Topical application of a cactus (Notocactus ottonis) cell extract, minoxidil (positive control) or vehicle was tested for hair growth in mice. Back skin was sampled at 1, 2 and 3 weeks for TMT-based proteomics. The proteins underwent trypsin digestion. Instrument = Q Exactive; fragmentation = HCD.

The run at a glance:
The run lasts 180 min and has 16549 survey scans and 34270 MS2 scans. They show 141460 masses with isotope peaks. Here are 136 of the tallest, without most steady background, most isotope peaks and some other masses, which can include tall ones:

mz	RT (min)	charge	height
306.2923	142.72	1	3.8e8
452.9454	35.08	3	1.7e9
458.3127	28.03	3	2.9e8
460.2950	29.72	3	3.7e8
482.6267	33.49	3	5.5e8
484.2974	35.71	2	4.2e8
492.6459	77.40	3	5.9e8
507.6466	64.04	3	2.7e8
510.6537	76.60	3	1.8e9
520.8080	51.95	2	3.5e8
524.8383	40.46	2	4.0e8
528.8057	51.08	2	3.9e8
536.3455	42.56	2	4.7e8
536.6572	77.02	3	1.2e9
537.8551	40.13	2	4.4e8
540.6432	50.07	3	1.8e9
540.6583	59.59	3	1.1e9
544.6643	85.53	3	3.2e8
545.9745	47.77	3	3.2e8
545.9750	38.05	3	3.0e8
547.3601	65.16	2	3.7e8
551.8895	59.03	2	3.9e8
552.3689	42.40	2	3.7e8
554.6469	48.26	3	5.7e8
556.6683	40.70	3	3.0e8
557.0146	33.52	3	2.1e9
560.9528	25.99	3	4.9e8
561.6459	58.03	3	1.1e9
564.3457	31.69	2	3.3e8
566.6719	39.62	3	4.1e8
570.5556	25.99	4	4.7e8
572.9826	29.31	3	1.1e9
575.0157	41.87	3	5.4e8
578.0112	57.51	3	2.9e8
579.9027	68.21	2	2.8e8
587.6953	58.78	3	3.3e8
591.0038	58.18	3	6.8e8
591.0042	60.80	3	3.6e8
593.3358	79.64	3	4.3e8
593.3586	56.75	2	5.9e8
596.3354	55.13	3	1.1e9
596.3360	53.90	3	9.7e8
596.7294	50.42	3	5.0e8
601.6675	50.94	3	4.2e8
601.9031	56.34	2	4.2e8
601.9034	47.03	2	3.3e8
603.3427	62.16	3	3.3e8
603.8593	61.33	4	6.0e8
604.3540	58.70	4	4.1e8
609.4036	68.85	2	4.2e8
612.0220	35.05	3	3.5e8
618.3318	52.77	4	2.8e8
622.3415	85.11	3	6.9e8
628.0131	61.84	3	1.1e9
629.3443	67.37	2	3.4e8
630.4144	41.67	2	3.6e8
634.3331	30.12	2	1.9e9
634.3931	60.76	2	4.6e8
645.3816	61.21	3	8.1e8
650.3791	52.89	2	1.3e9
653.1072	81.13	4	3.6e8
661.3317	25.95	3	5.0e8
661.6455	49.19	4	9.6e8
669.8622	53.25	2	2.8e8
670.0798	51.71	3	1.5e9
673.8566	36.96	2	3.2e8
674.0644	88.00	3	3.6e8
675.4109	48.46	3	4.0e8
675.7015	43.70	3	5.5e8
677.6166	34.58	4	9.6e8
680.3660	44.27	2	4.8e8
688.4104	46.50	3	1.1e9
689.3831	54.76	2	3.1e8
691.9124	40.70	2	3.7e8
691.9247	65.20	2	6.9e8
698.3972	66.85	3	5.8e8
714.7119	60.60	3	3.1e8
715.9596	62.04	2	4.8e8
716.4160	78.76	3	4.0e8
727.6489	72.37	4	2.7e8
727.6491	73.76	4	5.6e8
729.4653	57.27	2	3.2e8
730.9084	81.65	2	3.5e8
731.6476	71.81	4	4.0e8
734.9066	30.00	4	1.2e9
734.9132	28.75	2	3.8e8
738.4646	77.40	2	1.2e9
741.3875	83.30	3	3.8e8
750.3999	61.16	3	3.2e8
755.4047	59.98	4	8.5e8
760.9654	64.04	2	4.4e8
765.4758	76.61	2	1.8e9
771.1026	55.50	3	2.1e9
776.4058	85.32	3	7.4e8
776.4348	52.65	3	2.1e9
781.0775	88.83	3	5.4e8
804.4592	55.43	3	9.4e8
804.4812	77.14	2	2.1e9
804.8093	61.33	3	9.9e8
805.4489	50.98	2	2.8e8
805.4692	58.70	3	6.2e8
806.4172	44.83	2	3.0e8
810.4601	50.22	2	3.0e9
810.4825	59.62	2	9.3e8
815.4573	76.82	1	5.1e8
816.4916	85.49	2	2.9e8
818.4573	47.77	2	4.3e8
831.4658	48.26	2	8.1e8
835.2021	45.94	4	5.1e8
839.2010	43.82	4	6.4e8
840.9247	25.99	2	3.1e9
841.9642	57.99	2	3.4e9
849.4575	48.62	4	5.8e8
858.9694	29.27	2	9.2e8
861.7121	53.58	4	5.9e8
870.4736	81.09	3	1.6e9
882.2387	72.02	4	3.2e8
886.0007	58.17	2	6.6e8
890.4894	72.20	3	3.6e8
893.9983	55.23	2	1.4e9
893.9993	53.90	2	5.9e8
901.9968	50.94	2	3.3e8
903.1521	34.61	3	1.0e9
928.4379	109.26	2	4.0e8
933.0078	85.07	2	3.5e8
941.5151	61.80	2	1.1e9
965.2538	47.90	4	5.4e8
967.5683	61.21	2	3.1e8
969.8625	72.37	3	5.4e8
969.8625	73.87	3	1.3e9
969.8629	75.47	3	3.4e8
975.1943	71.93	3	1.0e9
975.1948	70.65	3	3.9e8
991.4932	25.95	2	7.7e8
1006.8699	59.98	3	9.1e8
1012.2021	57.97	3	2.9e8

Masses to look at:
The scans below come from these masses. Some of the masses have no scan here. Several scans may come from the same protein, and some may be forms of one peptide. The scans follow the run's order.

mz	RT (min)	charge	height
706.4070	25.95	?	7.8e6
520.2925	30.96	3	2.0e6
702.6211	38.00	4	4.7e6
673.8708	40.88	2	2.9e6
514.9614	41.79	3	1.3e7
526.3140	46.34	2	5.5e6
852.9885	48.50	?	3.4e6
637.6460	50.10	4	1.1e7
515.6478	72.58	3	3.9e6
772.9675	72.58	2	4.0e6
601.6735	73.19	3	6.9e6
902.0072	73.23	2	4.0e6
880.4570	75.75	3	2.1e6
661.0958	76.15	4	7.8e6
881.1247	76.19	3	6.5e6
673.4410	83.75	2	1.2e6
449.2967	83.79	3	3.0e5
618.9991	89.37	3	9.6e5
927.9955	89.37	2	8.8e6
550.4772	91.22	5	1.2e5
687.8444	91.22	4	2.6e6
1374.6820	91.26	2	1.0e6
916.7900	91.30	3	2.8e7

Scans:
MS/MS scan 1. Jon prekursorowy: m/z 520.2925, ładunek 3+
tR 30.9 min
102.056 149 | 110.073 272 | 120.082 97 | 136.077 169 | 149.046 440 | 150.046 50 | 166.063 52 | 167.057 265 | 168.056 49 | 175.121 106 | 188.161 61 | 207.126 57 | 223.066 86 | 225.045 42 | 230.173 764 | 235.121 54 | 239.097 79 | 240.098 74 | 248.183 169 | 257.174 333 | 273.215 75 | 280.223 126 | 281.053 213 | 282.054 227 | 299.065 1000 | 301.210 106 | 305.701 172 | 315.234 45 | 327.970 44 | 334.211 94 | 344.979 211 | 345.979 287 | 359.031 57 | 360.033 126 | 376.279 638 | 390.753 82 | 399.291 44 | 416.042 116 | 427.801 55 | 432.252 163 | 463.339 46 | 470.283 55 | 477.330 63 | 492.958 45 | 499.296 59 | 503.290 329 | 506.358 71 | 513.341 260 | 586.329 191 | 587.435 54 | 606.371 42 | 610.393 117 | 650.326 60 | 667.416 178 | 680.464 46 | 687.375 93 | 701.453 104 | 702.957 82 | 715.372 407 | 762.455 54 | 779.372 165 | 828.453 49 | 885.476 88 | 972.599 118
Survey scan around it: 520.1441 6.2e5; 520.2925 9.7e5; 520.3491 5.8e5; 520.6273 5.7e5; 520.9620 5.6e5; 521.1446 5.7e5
Rank 1: [+229.1629]-AMAM[+15.9949]ELGPHK[+229.1629] (prob. 99%)
From: Carbonyl reductase [NADPH] 2 (Cbr2, P08074, Mus musculus)
Assigned peaks:
imm. E: 102.06
imm. H: 110.07
tag ion: 230.17
y(2)++: 257.17
a(1): 273.22
b(1): 301.21
y(3)++: 305.70
y(4)++: 334.21
y(1): 376.28
y(5)++: 390.75
b(2): 432.25
b(3): 503.29
y(2): 513.34
b(4)-CH4SO: 586.33
y(3): 610.39
b(4): 650.33
y(4): 667.42
b(5)-CH4SO: 715.37
b(5): 779.37
b(6)-CH4SO: 828.45
b(7)-CH4SO: 885.48

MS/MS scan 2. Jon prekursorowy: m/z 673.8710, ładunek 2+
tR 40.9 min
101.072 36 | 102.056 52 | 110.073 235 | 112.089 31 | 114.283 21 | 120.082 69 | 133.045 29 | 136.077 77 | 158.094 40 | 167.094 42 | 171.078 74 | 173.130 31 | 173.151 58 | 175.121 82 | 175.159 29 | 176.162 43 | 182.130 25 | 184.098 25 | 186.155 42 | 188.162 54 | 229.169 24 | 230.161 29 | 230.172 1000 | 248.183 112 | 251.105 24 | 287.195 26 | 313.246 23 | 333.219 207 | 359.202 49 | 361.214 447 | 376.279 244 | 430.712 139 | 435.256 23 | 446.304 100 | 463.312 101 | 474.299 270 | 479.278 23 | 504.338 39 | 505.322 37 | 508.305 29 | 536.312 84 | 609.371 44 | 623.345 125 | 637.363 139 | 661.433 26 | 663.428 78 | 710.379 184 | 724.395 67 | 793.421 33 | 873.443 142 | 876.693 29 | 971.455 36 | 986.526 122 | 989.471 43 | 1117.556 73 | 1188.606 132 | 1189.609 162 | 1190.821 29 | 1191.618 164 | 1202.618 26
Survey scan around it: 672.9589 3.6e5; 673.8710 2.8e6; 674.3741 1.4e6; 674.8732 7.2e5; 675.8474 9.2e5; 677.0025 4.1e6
Rank 1: [+229.1629]-MLYSSC[+57.0215]K[+229.1629] (prob. 99%)
From: Twinfilin-1 (Twf1, Q91YR1, Mus musculus) (or a close relative)
Assigned peaks:
imm. C(cam): 133.05
imm. Y: 136.08
tag ion: 230.17
int(YS): 251.11
a(1): 333.22
b(1): 361.21
y(1): 376.28
a(2): 446.30
b(2): 474.30
y(2): 536.31
a(3): 609.37
y(3): 623.35
b(3): 637.36
y(4): 710.38
b(4): 724.40
b(5)-H2O: 793.42
y(5): 873.44
b(6): 971.46
y(6): 986.53

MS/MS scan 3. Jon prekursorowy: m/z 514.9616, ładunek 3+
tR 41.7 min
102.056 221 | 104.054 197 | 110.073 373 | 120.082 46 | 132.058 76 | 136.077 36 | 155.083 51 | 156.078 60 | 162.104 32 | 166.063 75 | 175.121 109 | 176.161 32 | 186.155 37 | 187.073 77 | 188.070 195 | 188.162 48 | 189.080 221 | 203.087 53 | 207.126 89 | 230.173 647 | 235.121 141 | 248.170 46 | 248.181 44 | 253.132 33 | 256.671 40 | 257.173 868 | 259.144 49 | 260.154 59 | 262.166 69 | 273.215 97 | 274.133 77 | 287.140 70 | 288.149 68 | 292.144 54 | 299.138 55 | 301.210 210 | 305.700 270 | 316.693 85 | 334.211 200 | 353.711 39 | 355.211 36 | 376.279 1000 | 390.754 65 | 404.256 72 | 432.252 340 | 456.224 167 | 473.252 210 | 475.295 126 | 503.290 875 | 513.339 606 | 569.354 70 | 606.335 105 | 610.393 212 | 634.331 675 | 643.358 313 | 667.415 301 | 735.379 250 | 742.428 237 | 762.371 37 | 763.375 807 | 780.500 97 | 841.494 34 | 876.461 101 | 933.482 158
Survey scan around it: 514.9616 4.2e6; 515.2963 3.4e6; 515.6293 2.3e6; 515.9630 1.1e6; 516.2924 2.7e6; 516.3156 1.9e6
Compared with scan 1, the neutral mass is about 15.99 Da lighter. Shared peaks include scan 1's y(1), y(2), y(2)++, y(3), y(3)++, y(4), y(4)++ and y(5)++. Moved by the same mass: scan 1's b(4) to 634.33, b(5) to 763.38.
Rank 1: [+229.1629]-AMAMELGPHK[+229.1629] (prob. 99%)
From: Carbonyl reductase [NADPH] 2 (Cbr2, P08074, Mus musculus)
Assigned peaks:
imm. E: 102.06
imm. M: 104.05
imm. H: 110.07
int(GP): 155.08
int(MA): 203.09
int(PH-CO): 207.13
tag ion: 230.17
int(PH): 235.12
y(2)++: 257.17
a(1): 273.22
int(GPH): 292.14
b(1): 301.21
y(3)++: 305.70
y(4)++: 334.21
y(1): 376.28
y(5)++: 390.75
a(2): 404.26
b(2): 432.25
a(3): 475.30
b(3): 503.29
y(2): 513.34
a(4): 606.34
y(3): 610.39
b(4): 634.33
y(4): 667.42
a(5): 735.38
b(5): 763.38
y(5): 780.50
b(6): 876.46
b(7): 933.48

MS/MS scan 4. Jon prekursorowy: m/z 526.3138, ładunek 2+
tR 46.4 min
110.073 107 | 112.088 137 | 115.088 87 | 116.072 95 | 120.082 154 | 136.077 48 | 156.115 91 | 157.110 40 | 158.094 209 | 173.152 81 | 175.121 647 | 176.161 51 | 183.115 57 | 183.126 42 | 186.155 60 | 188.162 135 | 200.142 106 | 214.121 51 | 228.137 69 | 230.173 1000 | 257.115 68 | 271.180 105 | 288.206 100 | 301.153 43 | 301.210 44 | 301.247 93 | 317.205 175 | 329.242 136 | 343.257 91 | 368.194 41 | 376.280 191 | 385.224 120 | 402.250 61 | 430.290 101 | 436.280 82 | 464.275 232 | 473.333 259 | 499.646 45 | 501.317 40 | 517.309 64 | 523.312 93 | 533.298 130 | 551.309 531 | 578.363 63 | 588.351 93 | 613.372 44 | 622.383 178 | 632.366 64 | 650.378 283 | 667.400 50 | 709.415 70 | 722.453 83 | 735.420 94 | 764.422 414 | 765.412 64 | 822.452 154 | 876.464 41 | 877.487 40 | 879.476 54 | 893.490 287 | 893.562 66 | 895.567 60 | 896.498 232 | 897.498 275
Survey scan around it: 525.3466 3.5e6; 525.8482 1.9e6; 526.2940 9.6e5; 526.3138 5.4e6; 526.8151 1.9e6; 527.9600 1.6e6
Rank 1: [+229.1629]-SFSVNLR (prob. 99%)
From: Carbonyl reductase [NADPH] 2 (Cbr2, P08074, Mus musculus)
Assigned peaks:
imm. R-NH3: 112.09
imm. F: 120.08
y(1)-H2O: 157.11
y(1)-NH3: 158.09
y(1): 175.12
int(NL-CO): 200.14
int(VN): 214.12
int(NL): 228.14
tag ion: 230.17
y(2)-NH3: 271.18
y(2): 288.21
int(SVN): 301.15
b(1): 317.21
y(3)-NH3: 385.22
y(3): 402.25
a(2): 436.28
b(2): 464.28
y(4): 501.32
parent-H2O++: 517.31
a(3): 523.31
b(3)-H2O: 533.30
b(3): 551.31
y(5): 588.35
a(4): 622.38
b(4)-H2O: 632.37
b(4): 650.38
y(6): 735.42
b(5): 764.42

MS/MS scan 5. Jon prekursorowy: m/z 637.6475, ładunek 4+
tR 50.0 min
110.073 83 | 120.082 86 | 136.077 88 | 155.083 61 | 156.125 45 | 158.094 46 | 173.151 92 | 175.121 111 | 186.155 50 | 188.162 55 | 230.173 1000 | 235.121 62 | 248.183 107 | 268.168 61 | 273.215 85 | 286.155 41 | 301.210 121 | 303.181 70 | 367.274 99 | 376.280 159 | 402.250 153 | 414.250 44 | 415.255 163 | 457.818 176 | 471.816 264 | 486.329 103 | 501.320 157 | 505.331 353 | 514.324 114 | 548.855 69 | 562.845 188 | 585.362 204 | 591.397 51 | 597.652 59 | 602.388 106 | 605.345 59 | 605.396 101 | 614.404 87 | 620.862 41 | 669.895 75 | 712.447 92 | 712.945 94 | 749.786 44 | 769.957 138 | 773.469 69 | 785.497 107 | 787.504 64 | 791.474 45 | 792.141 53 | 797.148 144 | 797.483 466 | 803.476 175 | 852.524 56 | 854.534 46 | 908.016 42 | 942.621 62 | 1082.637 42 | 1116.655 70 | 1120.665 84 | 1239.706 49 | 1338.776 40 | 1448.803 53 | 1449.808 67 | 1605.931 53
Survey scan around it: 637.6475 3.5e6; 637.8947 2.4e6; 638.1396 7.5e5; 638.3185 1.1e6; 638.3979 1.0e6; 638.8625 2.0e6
Rank 1: [+229.1629]-ANVAK[+229.1629]PGLVDDFEK[+229.1629]K[+229.1629] (prob. 99%)
From: ATP synthase peripheral stalk subunit d, mitochondrial (Atp5pd, Q9DCX2, Mus musculus)
Assigned peaks:
imm. F: 120.08
tag ion: 230.17
int(PGL): 268.17
a(1): 273.22
b(1): 301.21
y(2)++: 367.27
y(1): 376.28
b(2): 415.26
b(5)++: 471.82
a(3): 486.33
y(4)++: 505.33
b(3): 514.32
b(7)++: 548.86
y(5)++: 562.85
b(4): 585.36
b(8)++: 605.40
y(7)++: 669.90
b(10)++: 712.45
b(10)++ isotope: 712.95
y(14)+++: 749.79
b(11)++: 769.96
y(10)++: 803.48
b(13)++: 908.02
b(5): 942.62
y(6): 1239.71
y(7): 1338.78
y(10): 1605.93

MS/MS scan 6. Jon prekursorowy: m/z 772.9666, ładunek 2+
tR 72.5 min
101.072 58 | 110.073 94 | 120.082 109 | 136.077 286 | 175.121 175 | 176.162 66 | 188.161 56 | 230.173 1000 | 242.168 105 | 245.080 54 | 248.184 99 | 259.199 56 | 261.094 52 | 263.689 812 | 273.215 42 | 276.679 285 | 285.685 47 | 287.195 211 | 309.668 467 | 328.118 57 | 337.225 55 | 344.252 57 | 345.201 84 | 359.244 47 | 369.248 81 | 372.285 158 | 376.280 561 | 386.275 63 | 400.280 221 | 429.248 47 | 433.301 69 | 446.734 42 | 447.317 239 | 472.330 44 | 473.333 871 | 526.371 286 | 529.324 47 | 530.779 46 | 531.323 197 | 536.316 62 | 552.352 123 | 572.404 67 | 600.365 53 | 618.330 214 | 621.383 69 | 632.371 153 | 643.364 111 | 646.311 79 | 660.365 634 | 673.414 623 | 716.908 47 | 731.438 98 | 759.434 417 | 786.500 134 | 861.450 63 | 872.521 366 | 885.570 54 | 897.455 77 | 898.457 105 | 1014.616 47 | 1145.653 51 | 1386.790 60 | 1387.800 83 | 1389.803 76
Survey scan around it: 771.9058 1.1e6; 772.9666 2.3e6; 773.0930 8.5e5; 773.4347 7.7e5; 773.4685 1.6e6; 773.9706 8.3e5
Rank 1: [+229.1629]-GLMEVLPEAK[+229.1629] (prob. 99%)
From: ADP-ribosylhydrolase ARH1 (Adprh, P54923, Mus musculus)
Assigned peaks:
tag ion: 230.17
a(1): 259.20
b(1): 287.20
a(2): 372.29
y(1): 376.28
b(2): 400.28
y(2): 447.32
b(3): 531.32
a(4): 632.37
b(4): 660.37
y(4): 673.41
a(5): 731.44
b(5): 759.43
y(5): 786.50
b(6): 872.52
y(6): 885.57
y(7): 1014.62
y(8): 1145.65

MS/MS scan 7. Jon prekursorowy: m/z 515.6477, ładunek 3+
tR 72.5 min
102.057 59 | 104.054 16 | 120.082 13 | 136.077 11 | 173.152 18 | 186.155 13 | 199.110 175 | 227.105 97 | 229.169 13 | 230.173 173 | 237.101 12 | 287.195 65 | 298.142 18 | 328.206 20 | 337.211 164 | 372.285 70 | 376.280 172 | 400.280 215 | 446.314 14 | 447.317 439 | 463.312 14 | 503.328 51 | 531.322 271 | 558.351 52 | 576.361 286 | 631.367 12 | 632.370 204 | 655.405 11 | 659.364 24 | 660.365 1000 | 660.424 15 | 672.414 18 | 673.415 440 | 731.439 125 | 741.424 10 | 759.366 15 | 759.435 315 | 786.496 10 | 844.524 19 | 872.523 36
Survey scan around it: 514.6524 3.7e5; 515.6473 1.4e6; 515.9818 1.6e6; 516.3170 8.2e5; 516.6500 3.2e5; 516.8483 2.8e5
The same neutral mass as scan 6, in a different charge state and at about the same time. Recurring here: that scan's b(3), b(4), b(5), b(6), y(1), y(2), y(4) and y(5).
Rank 1: [+229.1629]-GLMEVLPEAK[+229.1629] (prob. 99%)
From: ADP-ribosylhydrolase ARH1 (Adprh, P54923, Mus musculus)
Assigned peaks:
imm. E: 102.06
imm. M: 104.05
int(PE-CO): 199.11
int(PE): 227.11
tag ion: 230.17
b(1): 287.20
int(PEA): 298.14
y(4)-H2O++: 328.21
y(4)++: 337.21
a(2): 372.29
y(1): 376.28
b(2): 400.28
y(2): 447.32
a(3): 503.33
b(3): 531.32
y(3)-H2O: 558.35
y(3): 576.36
a(4): 632.37
y(4)-H2O: 655.41
b(4): 660.37
y(4): 673.42
a(5): 731.44
b(5)-H2O: 741.42
b(5): 759.44
y(5): 786.50
a(6): 844.52
b(6): 872.52

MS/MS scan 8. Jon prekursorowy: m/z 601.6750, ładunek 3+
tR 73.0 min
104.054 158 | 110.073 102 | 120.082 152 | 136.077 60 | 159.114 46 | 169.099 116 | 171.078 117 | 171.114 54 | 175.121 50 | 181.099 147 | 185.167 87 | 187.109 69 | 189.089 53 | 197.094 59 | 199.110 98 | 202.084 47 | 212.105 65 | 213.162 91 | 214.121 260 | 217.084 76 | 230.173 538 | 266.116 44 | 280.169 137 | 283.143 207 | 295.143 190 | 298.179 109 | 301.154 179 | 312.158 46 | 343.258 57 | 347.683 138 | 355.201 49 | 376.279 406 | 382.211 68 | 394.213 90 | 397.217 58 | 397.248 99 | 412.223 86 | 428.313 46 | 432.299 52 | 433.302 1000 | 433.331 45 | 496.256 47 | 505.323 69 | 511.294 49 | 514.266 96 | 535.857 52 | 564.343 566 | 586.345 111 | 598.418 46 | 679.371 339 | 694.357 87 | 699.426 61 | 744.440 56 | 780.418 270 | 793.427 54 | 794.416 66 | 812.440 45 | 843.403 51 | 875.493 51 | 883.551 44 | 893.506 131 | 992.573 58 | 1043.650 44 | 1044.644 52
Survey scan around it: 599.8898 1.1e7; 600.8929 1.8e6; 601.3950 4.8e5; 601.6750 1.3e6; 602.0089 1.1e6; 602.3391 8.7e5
Rank 1: VNSVNPTVVLTDMGK[+229.1629] (prob. 99%)
From: Carbonyl reductase [NADPH] 2 (Cbr2, P08074, Mus musculus)
Assigned peaks:
imm. M: 104.05
int(SV-CO): 159.11
int(SV-H2O): 169.10
int(PT-CO): 171.11
int(PT-H2O): 181.10
int(VL-CO): 185.17
int(SV): 187.11
int(TD-CO): 189.09
b(2)-NH3: 197.09
int(PT): 199.11
int(NS): 202.08
int(NP): 212.11
int(VL): 213.16
b(2): 214.12
int(TD): 217.08
tag ion: 230.17
int(PTV-H2O): 280.17
b(3)-H2O: 283.14
int(PTV): 298.18
b(3): 301.15
y(1): 376.28
b(4)-H2O: 382.21
int(PTVV): 397.25
int(VNPT): 412.22
y(2): 433.30
b(5)-H2O: 496.26
b(5): 514.27
y(3): 564.34
y(4): 679.37
b(7)-H2O: 694.36
y(5): 780.42
b(8)-H2O: 793.43
b(8)-NH3: 794.42
y(6)-H2O: 875.49
y(6): 893.51
y(7): 992.57

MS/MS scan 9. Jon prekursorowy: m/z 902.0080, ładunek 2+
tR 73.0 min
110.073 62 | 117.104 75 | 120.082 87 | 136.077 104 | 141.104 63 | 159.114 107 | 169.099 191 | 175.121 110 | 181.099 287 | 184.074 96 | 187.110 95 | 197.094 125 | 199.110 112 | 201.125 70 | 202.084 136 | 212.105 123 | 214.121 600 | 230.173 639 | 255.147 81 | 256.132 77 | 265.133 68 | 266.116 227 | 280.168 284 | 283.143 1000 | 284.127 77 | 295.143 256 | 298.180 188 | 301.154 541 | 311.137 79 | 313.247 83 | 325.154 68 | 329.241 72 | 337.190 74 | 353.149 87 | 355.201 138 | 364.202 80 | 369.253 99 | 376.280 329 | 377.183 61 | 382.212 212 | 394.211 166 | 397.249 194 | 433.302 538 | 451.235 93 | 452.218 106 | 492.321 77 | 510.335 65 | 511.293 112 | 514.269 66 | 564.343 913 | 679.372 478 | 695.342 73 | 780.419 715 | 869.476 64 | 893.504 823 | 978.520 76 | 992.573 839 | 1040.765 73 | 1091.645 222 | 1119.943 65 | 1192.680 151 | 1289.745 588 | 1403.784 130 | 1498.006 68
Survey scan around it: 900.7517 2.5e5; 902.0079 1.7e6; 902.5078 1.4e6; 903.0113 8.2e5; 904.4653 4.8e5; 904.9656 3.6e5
The same neutral mass as scan 8, in a different charge state and at about the same time. Shared peaks include that scan's b(5), y(1), y(2), y(3), y(4), y(5), y(6) and y(7).
Rank 1: VNSVNPTVVLTDMGK[+229.1629] (prob. 99%)
From: Carbonyl reductase [NADPH] 2 (Cbr2, P08074, Mus musculus)
Assigned peaks:
int(SV-CO): 159.11
int(SV-H2O): 169.10
int(PT-H2O): 181.10
int(NS-H2O): 184.07
int(SV): 187.11
b(2)-NH3: 197.09
int(PT): 199.11
int(TV): 201.13
int(NS): 202.08
int(NP): 212.11
b(2): 214.12
tag ion: 230.17
int(PTV-H2O): 280.17
b(3)-H2O: 283.14
b(3)-NH3: 284.13
int(PTV): 298.18
b(3): 301.15
y(1): 376.28
b(4)-H2O: 382.21
int(PTVV): 397.25
y(2): 433.30
int(PTVVL): 510.34
b(5): 514.27
y(3): 564.34
y(4): 679.37
b(7)-NH3: 695.34
y(5): 780.42
y(6): 893.50
y(7): 992.57
y(8): 1091.65
y(10): 1289.75
y(11): 1403.78

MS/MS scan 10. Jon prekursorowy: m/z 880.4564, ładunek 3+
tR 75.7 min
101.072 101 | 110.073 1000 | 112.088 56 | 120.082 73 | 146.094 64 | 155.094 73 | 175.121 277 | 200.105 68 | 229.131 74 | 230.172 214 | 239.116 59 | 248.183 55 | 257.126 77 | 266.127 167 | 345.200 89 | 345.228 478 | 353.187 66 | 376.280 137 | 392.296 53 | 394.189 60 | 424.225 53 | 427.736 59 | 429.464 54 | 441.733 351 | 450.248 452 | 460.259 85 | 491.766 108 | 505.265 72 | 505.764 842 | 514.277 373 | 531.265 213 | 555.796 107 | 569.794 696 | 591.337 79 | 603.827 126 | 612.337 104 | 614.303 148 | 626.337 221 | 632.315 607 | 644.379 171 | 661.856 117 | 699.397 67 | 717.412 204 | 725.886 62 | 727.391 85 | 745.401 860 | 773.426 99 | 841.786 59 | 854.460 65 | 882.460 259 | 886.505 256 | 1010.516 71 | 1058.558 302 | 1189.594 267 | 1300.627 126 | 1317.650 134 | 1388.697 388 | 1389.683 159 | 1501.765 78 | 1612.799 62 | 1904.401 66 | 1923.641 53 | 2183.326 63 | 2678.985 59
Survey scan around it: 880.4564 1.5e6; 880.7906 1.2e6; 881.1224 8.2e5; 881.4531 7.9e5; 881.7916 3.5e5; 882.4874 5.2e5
Rank 1: [+229.1629]-DGETIHQQLAQMGDLEAIDVAR (prob. 99%)
From: ADP-ribosylhydrolase ARH1 (Adprh, P54923, Mus musculus)
Assigned peaks:
imm. Q: 101.07
imm. H: 110.07
imm. R-NH3: 112.09
y(1): 175.12
int(AQ): 200.11
y(2)-NH3: 229.13
tag ion: 230.17
int(QQ): 257.13
int(HQ): 266.13
b(1): 345.20
y(3): 345.23
int(HQQ): 394.19
b(6)++: 441.73
y(4): 460.26
b(7)++: 505.76
b(3): 531.27
b(8)++: 569.79
b(4)-H2O: 614.30
b(9)++: 626.34
b(4): 632.32
y(6): 644.38
b(10)++: 661.86
b(11)++: 725.89
b(5)-H2O: 727.39
b(5): 745.40
y(7): 773.43
a(6): 854.46
b(6): 882.46
y(8): 886.51
b(7): 1010.52
y(10): 1058.56
y(11): 1189.59
y(12)-NH3: 1300.63
y(12): 1317.65
y(13): 1388.70

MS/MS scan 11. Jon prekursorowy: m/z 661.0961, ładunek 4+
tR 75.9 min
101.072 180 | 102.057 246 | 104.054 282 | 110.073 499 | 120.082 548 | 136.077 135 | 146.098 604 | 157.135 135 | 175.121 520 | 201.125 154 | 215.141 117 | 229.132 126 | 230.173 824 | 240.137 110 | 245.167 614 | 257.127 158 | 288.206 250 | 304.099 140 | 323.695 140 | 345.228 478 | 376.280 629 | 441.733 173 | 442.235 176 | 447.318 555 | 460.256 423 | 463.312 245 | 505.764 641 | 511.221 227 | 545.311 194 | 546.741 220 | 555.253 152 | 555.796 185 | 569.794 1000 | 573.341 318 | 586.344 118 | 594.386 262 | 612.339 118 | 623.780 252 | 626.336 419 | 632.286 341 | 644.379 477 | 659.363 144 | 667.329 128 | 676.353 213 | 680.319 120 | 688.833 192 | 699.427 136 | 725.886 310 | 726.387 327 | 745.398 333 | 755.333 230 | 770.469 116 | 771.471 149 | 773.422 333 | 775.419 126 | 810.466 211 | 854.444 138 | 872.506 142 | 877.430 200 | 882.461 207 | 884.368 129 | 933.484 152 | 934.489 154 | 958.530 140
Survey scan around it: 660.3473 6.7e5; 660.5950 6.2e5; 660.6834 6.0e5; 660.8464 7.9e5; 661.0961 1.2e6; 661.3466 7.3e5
Rank 1: [+229.1629]-DGETIHQQLAQMGDLEAIDVAR selected as M+2 (prob. 99%)
From: ADP-ribosylhydrolase ARH1 (Adprh, P54923, Mus musculus)
Assigned peaks:
imm. Q: 101.07
imm. E: 102.06
imm. M: 104.05
imm. H: 110.07
y(1): 175.12
y(2)-NH3: 229.13
tag ion: 230.17
int(MGD): 304.10
y(3): 345.23
b(6)++: 441.73
b(6)++ isotope: 442.24
y(4): 460.26
b(7)++: 505.76
b(8)++: 569.79
y(5): 573.34
b(9)++: 626.34
y(6): 644.38
b(11)++: 725.89
b(11)++ isotope: 726.39
b(5): 745.40
y(7): 773.42
b(14)++: 877.43
b(6): 882.46

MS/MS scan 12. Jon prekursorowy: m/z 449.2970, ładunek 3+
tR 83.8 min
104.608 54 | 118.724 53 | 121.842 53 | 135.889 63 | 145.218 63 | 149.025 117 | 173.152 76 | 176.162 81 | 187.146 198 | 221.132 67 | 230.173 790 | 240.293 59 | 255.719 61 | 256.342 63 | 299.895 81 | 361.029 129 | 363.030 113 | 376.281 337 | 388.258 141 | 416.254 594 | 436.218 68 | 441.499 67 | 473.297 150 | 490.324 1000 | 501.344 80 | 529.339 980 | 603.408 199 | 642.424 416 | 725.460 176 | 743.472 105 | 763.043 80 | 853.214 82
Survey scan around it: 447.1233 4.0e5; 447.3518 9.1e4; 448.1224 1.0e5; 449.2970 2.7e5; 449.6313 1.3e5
Rank 1: [+229.1629]-WLITLNK[+229.1629] (prob. 99%)
From: Eukaryotic translation initiation factor 4E (Eif4e, P63073, Mus musculus)
Assigned peaks:
tag ion: 230.17
y(1): 376.28
a(1): 388.26
b(1): 416.25
y(2)-NH3: 473.30
y(2): 490.32
a(2): 501.34
b(2): 529.34
y(3): 603.41
b(3): 642.42
b(4)-H2O: 725.46
b(4): 743.47

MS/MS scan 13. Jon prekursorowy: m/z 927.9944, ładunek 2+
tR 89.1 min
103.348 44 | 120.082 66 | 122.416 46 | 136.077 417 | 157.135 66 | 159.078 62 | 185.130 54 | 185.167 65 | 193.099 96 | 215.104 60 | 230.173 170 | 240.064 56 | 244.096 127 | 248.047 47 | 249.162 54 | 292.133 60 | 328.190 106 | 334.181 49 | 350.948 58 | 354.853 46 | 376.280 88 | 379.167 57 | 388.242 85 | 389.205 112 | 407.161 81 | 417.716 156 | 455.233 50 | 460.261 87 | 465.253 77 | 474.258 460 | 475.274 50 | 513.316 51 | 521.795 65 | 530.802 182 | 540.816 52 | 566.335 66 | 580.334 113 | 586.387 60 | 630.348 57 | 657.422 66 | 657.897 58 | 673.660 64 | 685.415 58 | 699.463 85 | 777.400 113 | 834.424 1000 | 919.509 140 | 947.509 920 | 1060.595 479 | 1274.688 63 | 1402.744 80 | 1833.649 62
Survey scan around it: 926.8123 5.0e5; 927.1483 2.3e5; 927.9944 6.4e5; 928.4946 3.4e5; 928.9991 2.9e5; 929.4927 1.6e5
Rank 1: [+229.1629]-SASTSGGGILVDAGYLAS (prob. 90%)
From: Carbonyl reductase [NADPH] 2 (Cbr2, P08074, Mus musculus)
Assigned peaks:
imm. Y: 136.08
int(LA-CO): 157.14
y(2)-H2O: 159.08
int(LA): 185.13
int(VD): 215.10
tag ion: 230.17
int(DAG): 244.10
int(AGY): 292.13
int(LVD): 328.19
int(GYL): 334.18
b(2): 388.24
int(DAGY): 407.16
b(3): 475.27
b(7): 777.40
b(8): 834.42
a(9): 919.51
b(9): 947.51
b(10): 1060.60
b(12): 1274.69
b(14): 1402.74

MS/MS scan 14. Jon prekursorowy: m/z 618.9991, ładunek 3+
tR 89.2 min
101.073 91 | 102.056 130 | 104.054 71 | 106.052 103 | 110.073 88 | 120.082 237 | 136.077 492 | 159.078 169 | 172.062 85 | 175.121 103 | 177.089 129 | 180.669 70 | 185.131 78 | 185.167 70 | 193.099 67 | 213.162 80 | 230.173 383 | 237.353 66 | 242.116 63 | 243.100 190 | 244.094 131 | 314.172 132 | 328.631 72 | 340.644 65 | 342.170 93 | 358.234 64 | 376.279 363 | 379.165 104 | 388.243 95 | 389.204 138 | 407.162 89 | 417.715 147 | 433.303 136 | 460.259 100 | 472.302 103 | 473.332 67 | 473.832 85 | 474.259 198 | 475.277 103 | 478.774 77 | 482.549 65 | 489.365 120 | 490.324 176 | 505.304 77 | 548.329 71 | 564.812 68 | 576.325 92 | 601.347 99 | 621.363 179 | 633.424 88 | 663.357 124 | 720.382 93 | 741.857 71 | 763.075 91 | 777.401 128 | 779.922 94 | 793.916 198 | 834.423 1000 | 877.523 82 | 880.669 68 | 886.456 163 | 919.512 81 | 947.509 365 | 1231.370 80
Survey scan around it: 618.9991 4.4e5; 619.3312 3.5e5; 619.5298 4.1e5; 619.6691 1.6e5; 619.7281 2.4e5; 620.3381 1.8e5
The same neutral mass as scan 13, in a different charge state and at about the same time. Shared peaks include that scan's b(2), b(3), b(7), b(8) and b(9).
Rank 1: [+229.1629]-SASTSGGGILVDAGYLAS (prob. 99%)
From: Carbonyl reductase [NADPH] 2 (Cbr2, P08074, Mus musculus)
Assigned peaks:
y(1): 106.05
imm. Y: 136.08
y(2)-H2O: 159.08
y(2): 177.09
tag ion: 230.17
int(DAG): 244.09
b(2): 388.24
int(DAGY): 407.16
b(3): 475.28
a(4): 548.33
b(4): 576.33
b(5): 663.36
b(6): 720.38
b(7): 777.40
b(8): 834.42
a(9): 919.51
b(9): 947.51

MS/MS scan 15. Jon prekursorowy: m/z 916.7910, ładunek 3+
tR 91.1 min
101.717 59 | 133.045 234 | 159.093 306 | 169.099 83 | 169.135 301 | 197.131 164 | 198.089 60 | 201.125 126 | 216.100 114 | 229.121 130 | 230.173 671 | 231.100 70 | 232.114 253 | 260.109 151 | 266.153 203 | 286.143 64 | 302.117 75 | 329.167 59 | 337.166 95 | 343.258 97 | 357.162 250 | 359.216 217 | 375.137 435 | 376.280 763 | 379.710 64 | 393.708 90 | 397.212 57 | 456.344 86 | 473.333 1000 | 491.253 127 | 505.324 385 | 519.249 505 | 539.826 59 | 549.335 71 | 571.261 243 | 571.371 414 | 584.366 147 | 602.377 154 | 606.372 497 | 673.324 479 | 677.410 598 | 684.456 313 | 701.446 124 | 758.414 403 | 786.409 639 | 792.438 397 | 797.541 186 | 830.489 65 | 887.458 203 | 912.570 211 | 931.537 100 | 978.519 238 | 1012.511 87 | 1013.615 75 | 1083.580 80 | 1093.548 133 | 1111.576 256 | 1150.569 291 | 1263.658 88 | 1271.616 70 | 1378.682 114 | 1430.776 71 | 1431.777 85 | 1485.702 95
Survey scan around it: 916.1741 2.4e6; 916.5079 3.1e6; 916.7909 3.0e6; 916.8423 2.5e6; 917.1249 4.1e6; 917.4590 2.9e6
Rank 1: [+229.1629]-EC[+57.0215]PGIEPVC[+57.0215]VDLGDWDATEK[+229.1629] (prob. 99%)
From: Carbonyl reductase [NADPH] 2 (Cbr2, P08074, Mus musculus)
Assigned peaks:
imm. C(cam): 133.05
imm. W: 159.09
int(PV-CO): 169.14
int(PV): 197.13
int(DL-CO): 201.13
int(DL): 229.12
tag ion: 230.17
int(TE): 231.10
int(VC[+57.0215]-CO): 232.11
int(VC[+57.0215]): 260.11
int(DLG): 286.14
int(DW): 302.12
int(PVC[+57.0215]): 357.16
b(1): 359.22
int(C[+57.0215]VD): 375.14
y(1): 376.28
int(PGIE): 397.21
a(2): 491.25
y(2): 505.32
b(2): 519.25
int(PVC[+57.0215]VD): 571.26
y(3): 606.37
b(4): 673.32
y(4): 677.41
a(5): 758.41
b(5): 786.41
y(5): 792.44
y(6): 978.52
b(7): 1012.51
a(8): 1083.58
y(7): 1093.55
b(8): 1111.58
y(8): 1150.57
y(9): 1263.66
b(9): 1271.62
y(10): 1378.68
b(11): 1485.70
Likely interfering peptide: [+229.1629]-IIDIIDTTGSGDVNTATEVEPK[+229.1629], 3+, precursor 916.17. Ions: b(2) 456.34, y(2) 473.33, b(3) 571.37, y(3) 602.38, b(4) 684.46, y(4) 701.45, b(5) 797.54, y(5) 830.49, b(6) 912.57, y(6) 931.54, b(7) 1013.62, b(12) 1430.78

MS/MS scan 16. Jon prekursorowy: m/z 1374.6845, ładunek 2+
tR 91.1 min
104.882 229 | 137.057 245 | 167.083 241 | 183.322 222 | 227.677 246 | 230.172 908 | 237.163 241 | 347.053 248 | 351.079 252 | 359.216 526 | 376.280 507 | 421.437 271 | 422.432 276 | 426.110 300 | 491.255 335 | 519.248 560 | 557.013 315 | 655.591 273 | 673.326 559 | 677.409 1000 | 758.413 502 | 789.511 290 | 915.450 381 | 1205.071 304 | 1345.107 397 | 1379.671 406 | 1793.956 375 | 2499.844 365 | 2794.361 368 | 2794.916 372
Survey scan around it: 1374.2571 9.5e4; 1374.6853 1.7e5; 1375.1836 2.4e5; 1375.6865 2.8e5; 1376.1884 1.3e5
Same neutral mass as scan 15, in a different charge state and at about the same time. The peaks in common include that scan's b(1), b(2), b(4), y(1) and y(4).
Rank 1: [+229.1629]-EC[+57.0215]PGIEPVC[+57.0215]VDLGDWDATEK[+229.1629] (prob. 90%)
From: Carbonyl reductase [NADPH] 2 (Cbr2, P08074, Mus musculus)
Assigned peaks:
tag ion: 230.17
b(1): 359.22
y(1): 376.28
a(2): 491.26
b(2): 519.25
b(4): 673.33
y(4): 677.41
b(6): 915.45

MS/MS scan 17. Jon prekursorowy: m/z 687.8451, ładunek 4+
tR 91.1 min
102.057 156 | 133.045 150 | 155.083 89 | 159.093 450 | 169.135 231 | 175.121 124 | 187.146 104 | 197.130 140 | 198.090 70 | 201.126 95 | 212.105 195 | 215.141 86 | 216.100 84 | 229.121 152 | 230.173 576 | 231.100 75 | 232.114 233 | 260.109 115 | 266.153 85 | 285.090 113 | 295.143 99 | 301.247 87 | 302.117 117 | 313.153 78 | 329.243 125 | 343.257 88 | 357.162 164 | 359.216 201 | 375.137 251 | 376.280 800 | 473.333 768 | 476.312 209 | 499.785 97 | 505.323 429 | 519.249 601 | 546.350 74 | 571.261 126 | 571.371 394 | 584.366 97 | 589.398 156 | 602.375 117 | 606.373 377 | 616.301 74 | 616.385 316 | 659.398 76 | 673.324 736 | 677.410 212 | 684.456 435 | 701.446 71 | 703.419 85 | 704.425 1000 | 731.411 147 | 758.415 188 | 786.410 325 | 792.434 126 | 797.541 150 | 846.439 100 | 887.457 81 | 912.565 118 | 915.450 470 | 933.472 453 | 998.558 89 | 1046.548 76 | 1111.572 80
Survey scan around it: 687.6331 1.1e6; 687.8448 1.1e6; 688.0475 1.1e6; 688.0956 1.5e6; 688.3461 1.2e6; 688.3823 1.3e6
Same neutral mass as scan 15, at another charge and at about the same time. Shared peaks include that scan's b(4), b(5), b(8), y(1), y(2), y(3), y(4) and y(5).
Rank 1: [+229.1629]-EC[+57.0215]PGIEPVC[+57.0215]VDLGDWDATEK[+229.1629] (prob. 99%)
From: Carbonyl reductase [NADPH] 2 (Cbr2, P08074, Mus musculus)
Assigned peaks:
imm. E: 102.06
imm. C(cam): 133.05
imm. W: 159.09
tag ion: 230.17
int(PVC[+57.0215]): 357.16
b(1): 359.22
int(C[+57.0215]VD): 375.14
y(1): 376.28
y(2): 505.32
b(2): 519.25
int(PVC[+57.0215]VD): 571.26
y(3): 606.37
b(3): 616.30
y(4)-H2O: 659.40
b(4): 673.32
y(4): 677.41
a(5): 758.42
b(5): 786.41
y(5): 792.43
a(6): 887.46
b(6): 915.45
b(8): 1111.57

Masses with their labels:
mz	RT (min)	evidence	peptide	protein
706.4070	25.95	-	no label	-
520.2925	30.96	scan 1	[+229.1629]-AMAM[+15.9949]ELGPHK[+229.1629]	Cbr2
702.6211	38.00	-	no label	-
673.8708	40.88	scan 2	[+229.1629]-MLYSSC[+57.0215]K[+229.1629]	Twf1 (or a close relative)
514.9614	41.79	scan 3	[+229.1629]-AMAMELGPHK[+229.1629]	Cbr2
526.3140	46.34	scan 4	[+229.1629]-SFSVNLR	Cbr2
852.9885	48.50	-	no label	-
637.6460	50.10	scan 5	[+229.1629]-ANVAK[+229.1629]PGLVDDFEK[+229.1629]K[+229.1629]	Atp5pd
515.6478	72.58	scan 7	[+229.1629]-GLMEVLPEAK[+229.1629]	Adprh
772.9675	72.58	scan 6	[+229.1629]-GLMEVLPEAK[+229.1629]	Adprh
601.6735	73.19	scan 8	VNSVNPTVVLTDMGK[+229.1629]	Cbr2
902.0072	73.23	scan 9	VNSVNPTVVLTDMGK[+229.1629]	Cbr2
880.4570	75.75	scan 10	[+229.1629]-DGETIHQQLAQMGDLEAIDVAR	Adprh
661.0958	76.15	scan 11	[+229.1629]-DGETIHQQLAQMGDLEAIDVAR selected as M+2	Adprh
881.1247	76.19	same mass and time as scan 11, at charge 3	[+229.1629]-DGETIHQQLAQMGDLEAIDVAR selected as M+2	Adprh
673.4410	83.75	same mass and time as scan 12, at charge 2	[+229.1629]-WLITLNK[+229.1629]	Eif4e
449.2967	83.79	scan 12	[+229.1629]-WLITLNK[+229.1629]	Eif4e
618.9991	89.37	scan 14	[+229.1629]-SASTSGGGILVDAGYLAS	Cbr2
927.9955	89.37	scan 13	[+229.1629]-SASTSGGGILVDAGYLAS	Cbr2
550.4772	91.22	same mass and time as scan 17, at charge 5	[+229.1629]-EC[+57.0215]PGIEPVC[+57.0215]VDLGDWDATEK[+229.1629]	Cbr2
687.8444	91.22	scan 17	[+229.1629]-EC[+57.0215]PGIEPVC[+57.0215]VDLGDWDATEK[+229.1629]	Cbr2
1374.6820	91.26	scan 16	[+229.1629]-EC[+57.0215]PGIEPVC[+57.0215]VDLGDWDATEK[+229.1629]	Cbr2
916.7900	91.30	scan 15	[+229.1629]-EC[+57.0215]PGIEPVC[+57.0215]VDLGDWDATEK[+229.1629]	Cbr2

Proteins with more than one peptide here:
- Scans 1, 3, 4, 8, 9, 13, 14, 15, 16 and 17: 5 peptides of Carbonyl reductase [NADPH] 2 (Cbr2, P08074, Mus musculus). These scans cover residues 50-69, 103-109, 162-171, 174-188 and 227-244 of its 244 residues.
- Scans 6, 7, 10 and 11: 2 peptides of ADP-ribosylhydrolase ARH1 (Adprh, P54923, Mus musculus). These scans cover residues 34-55 and 199-208 of its 362 residues.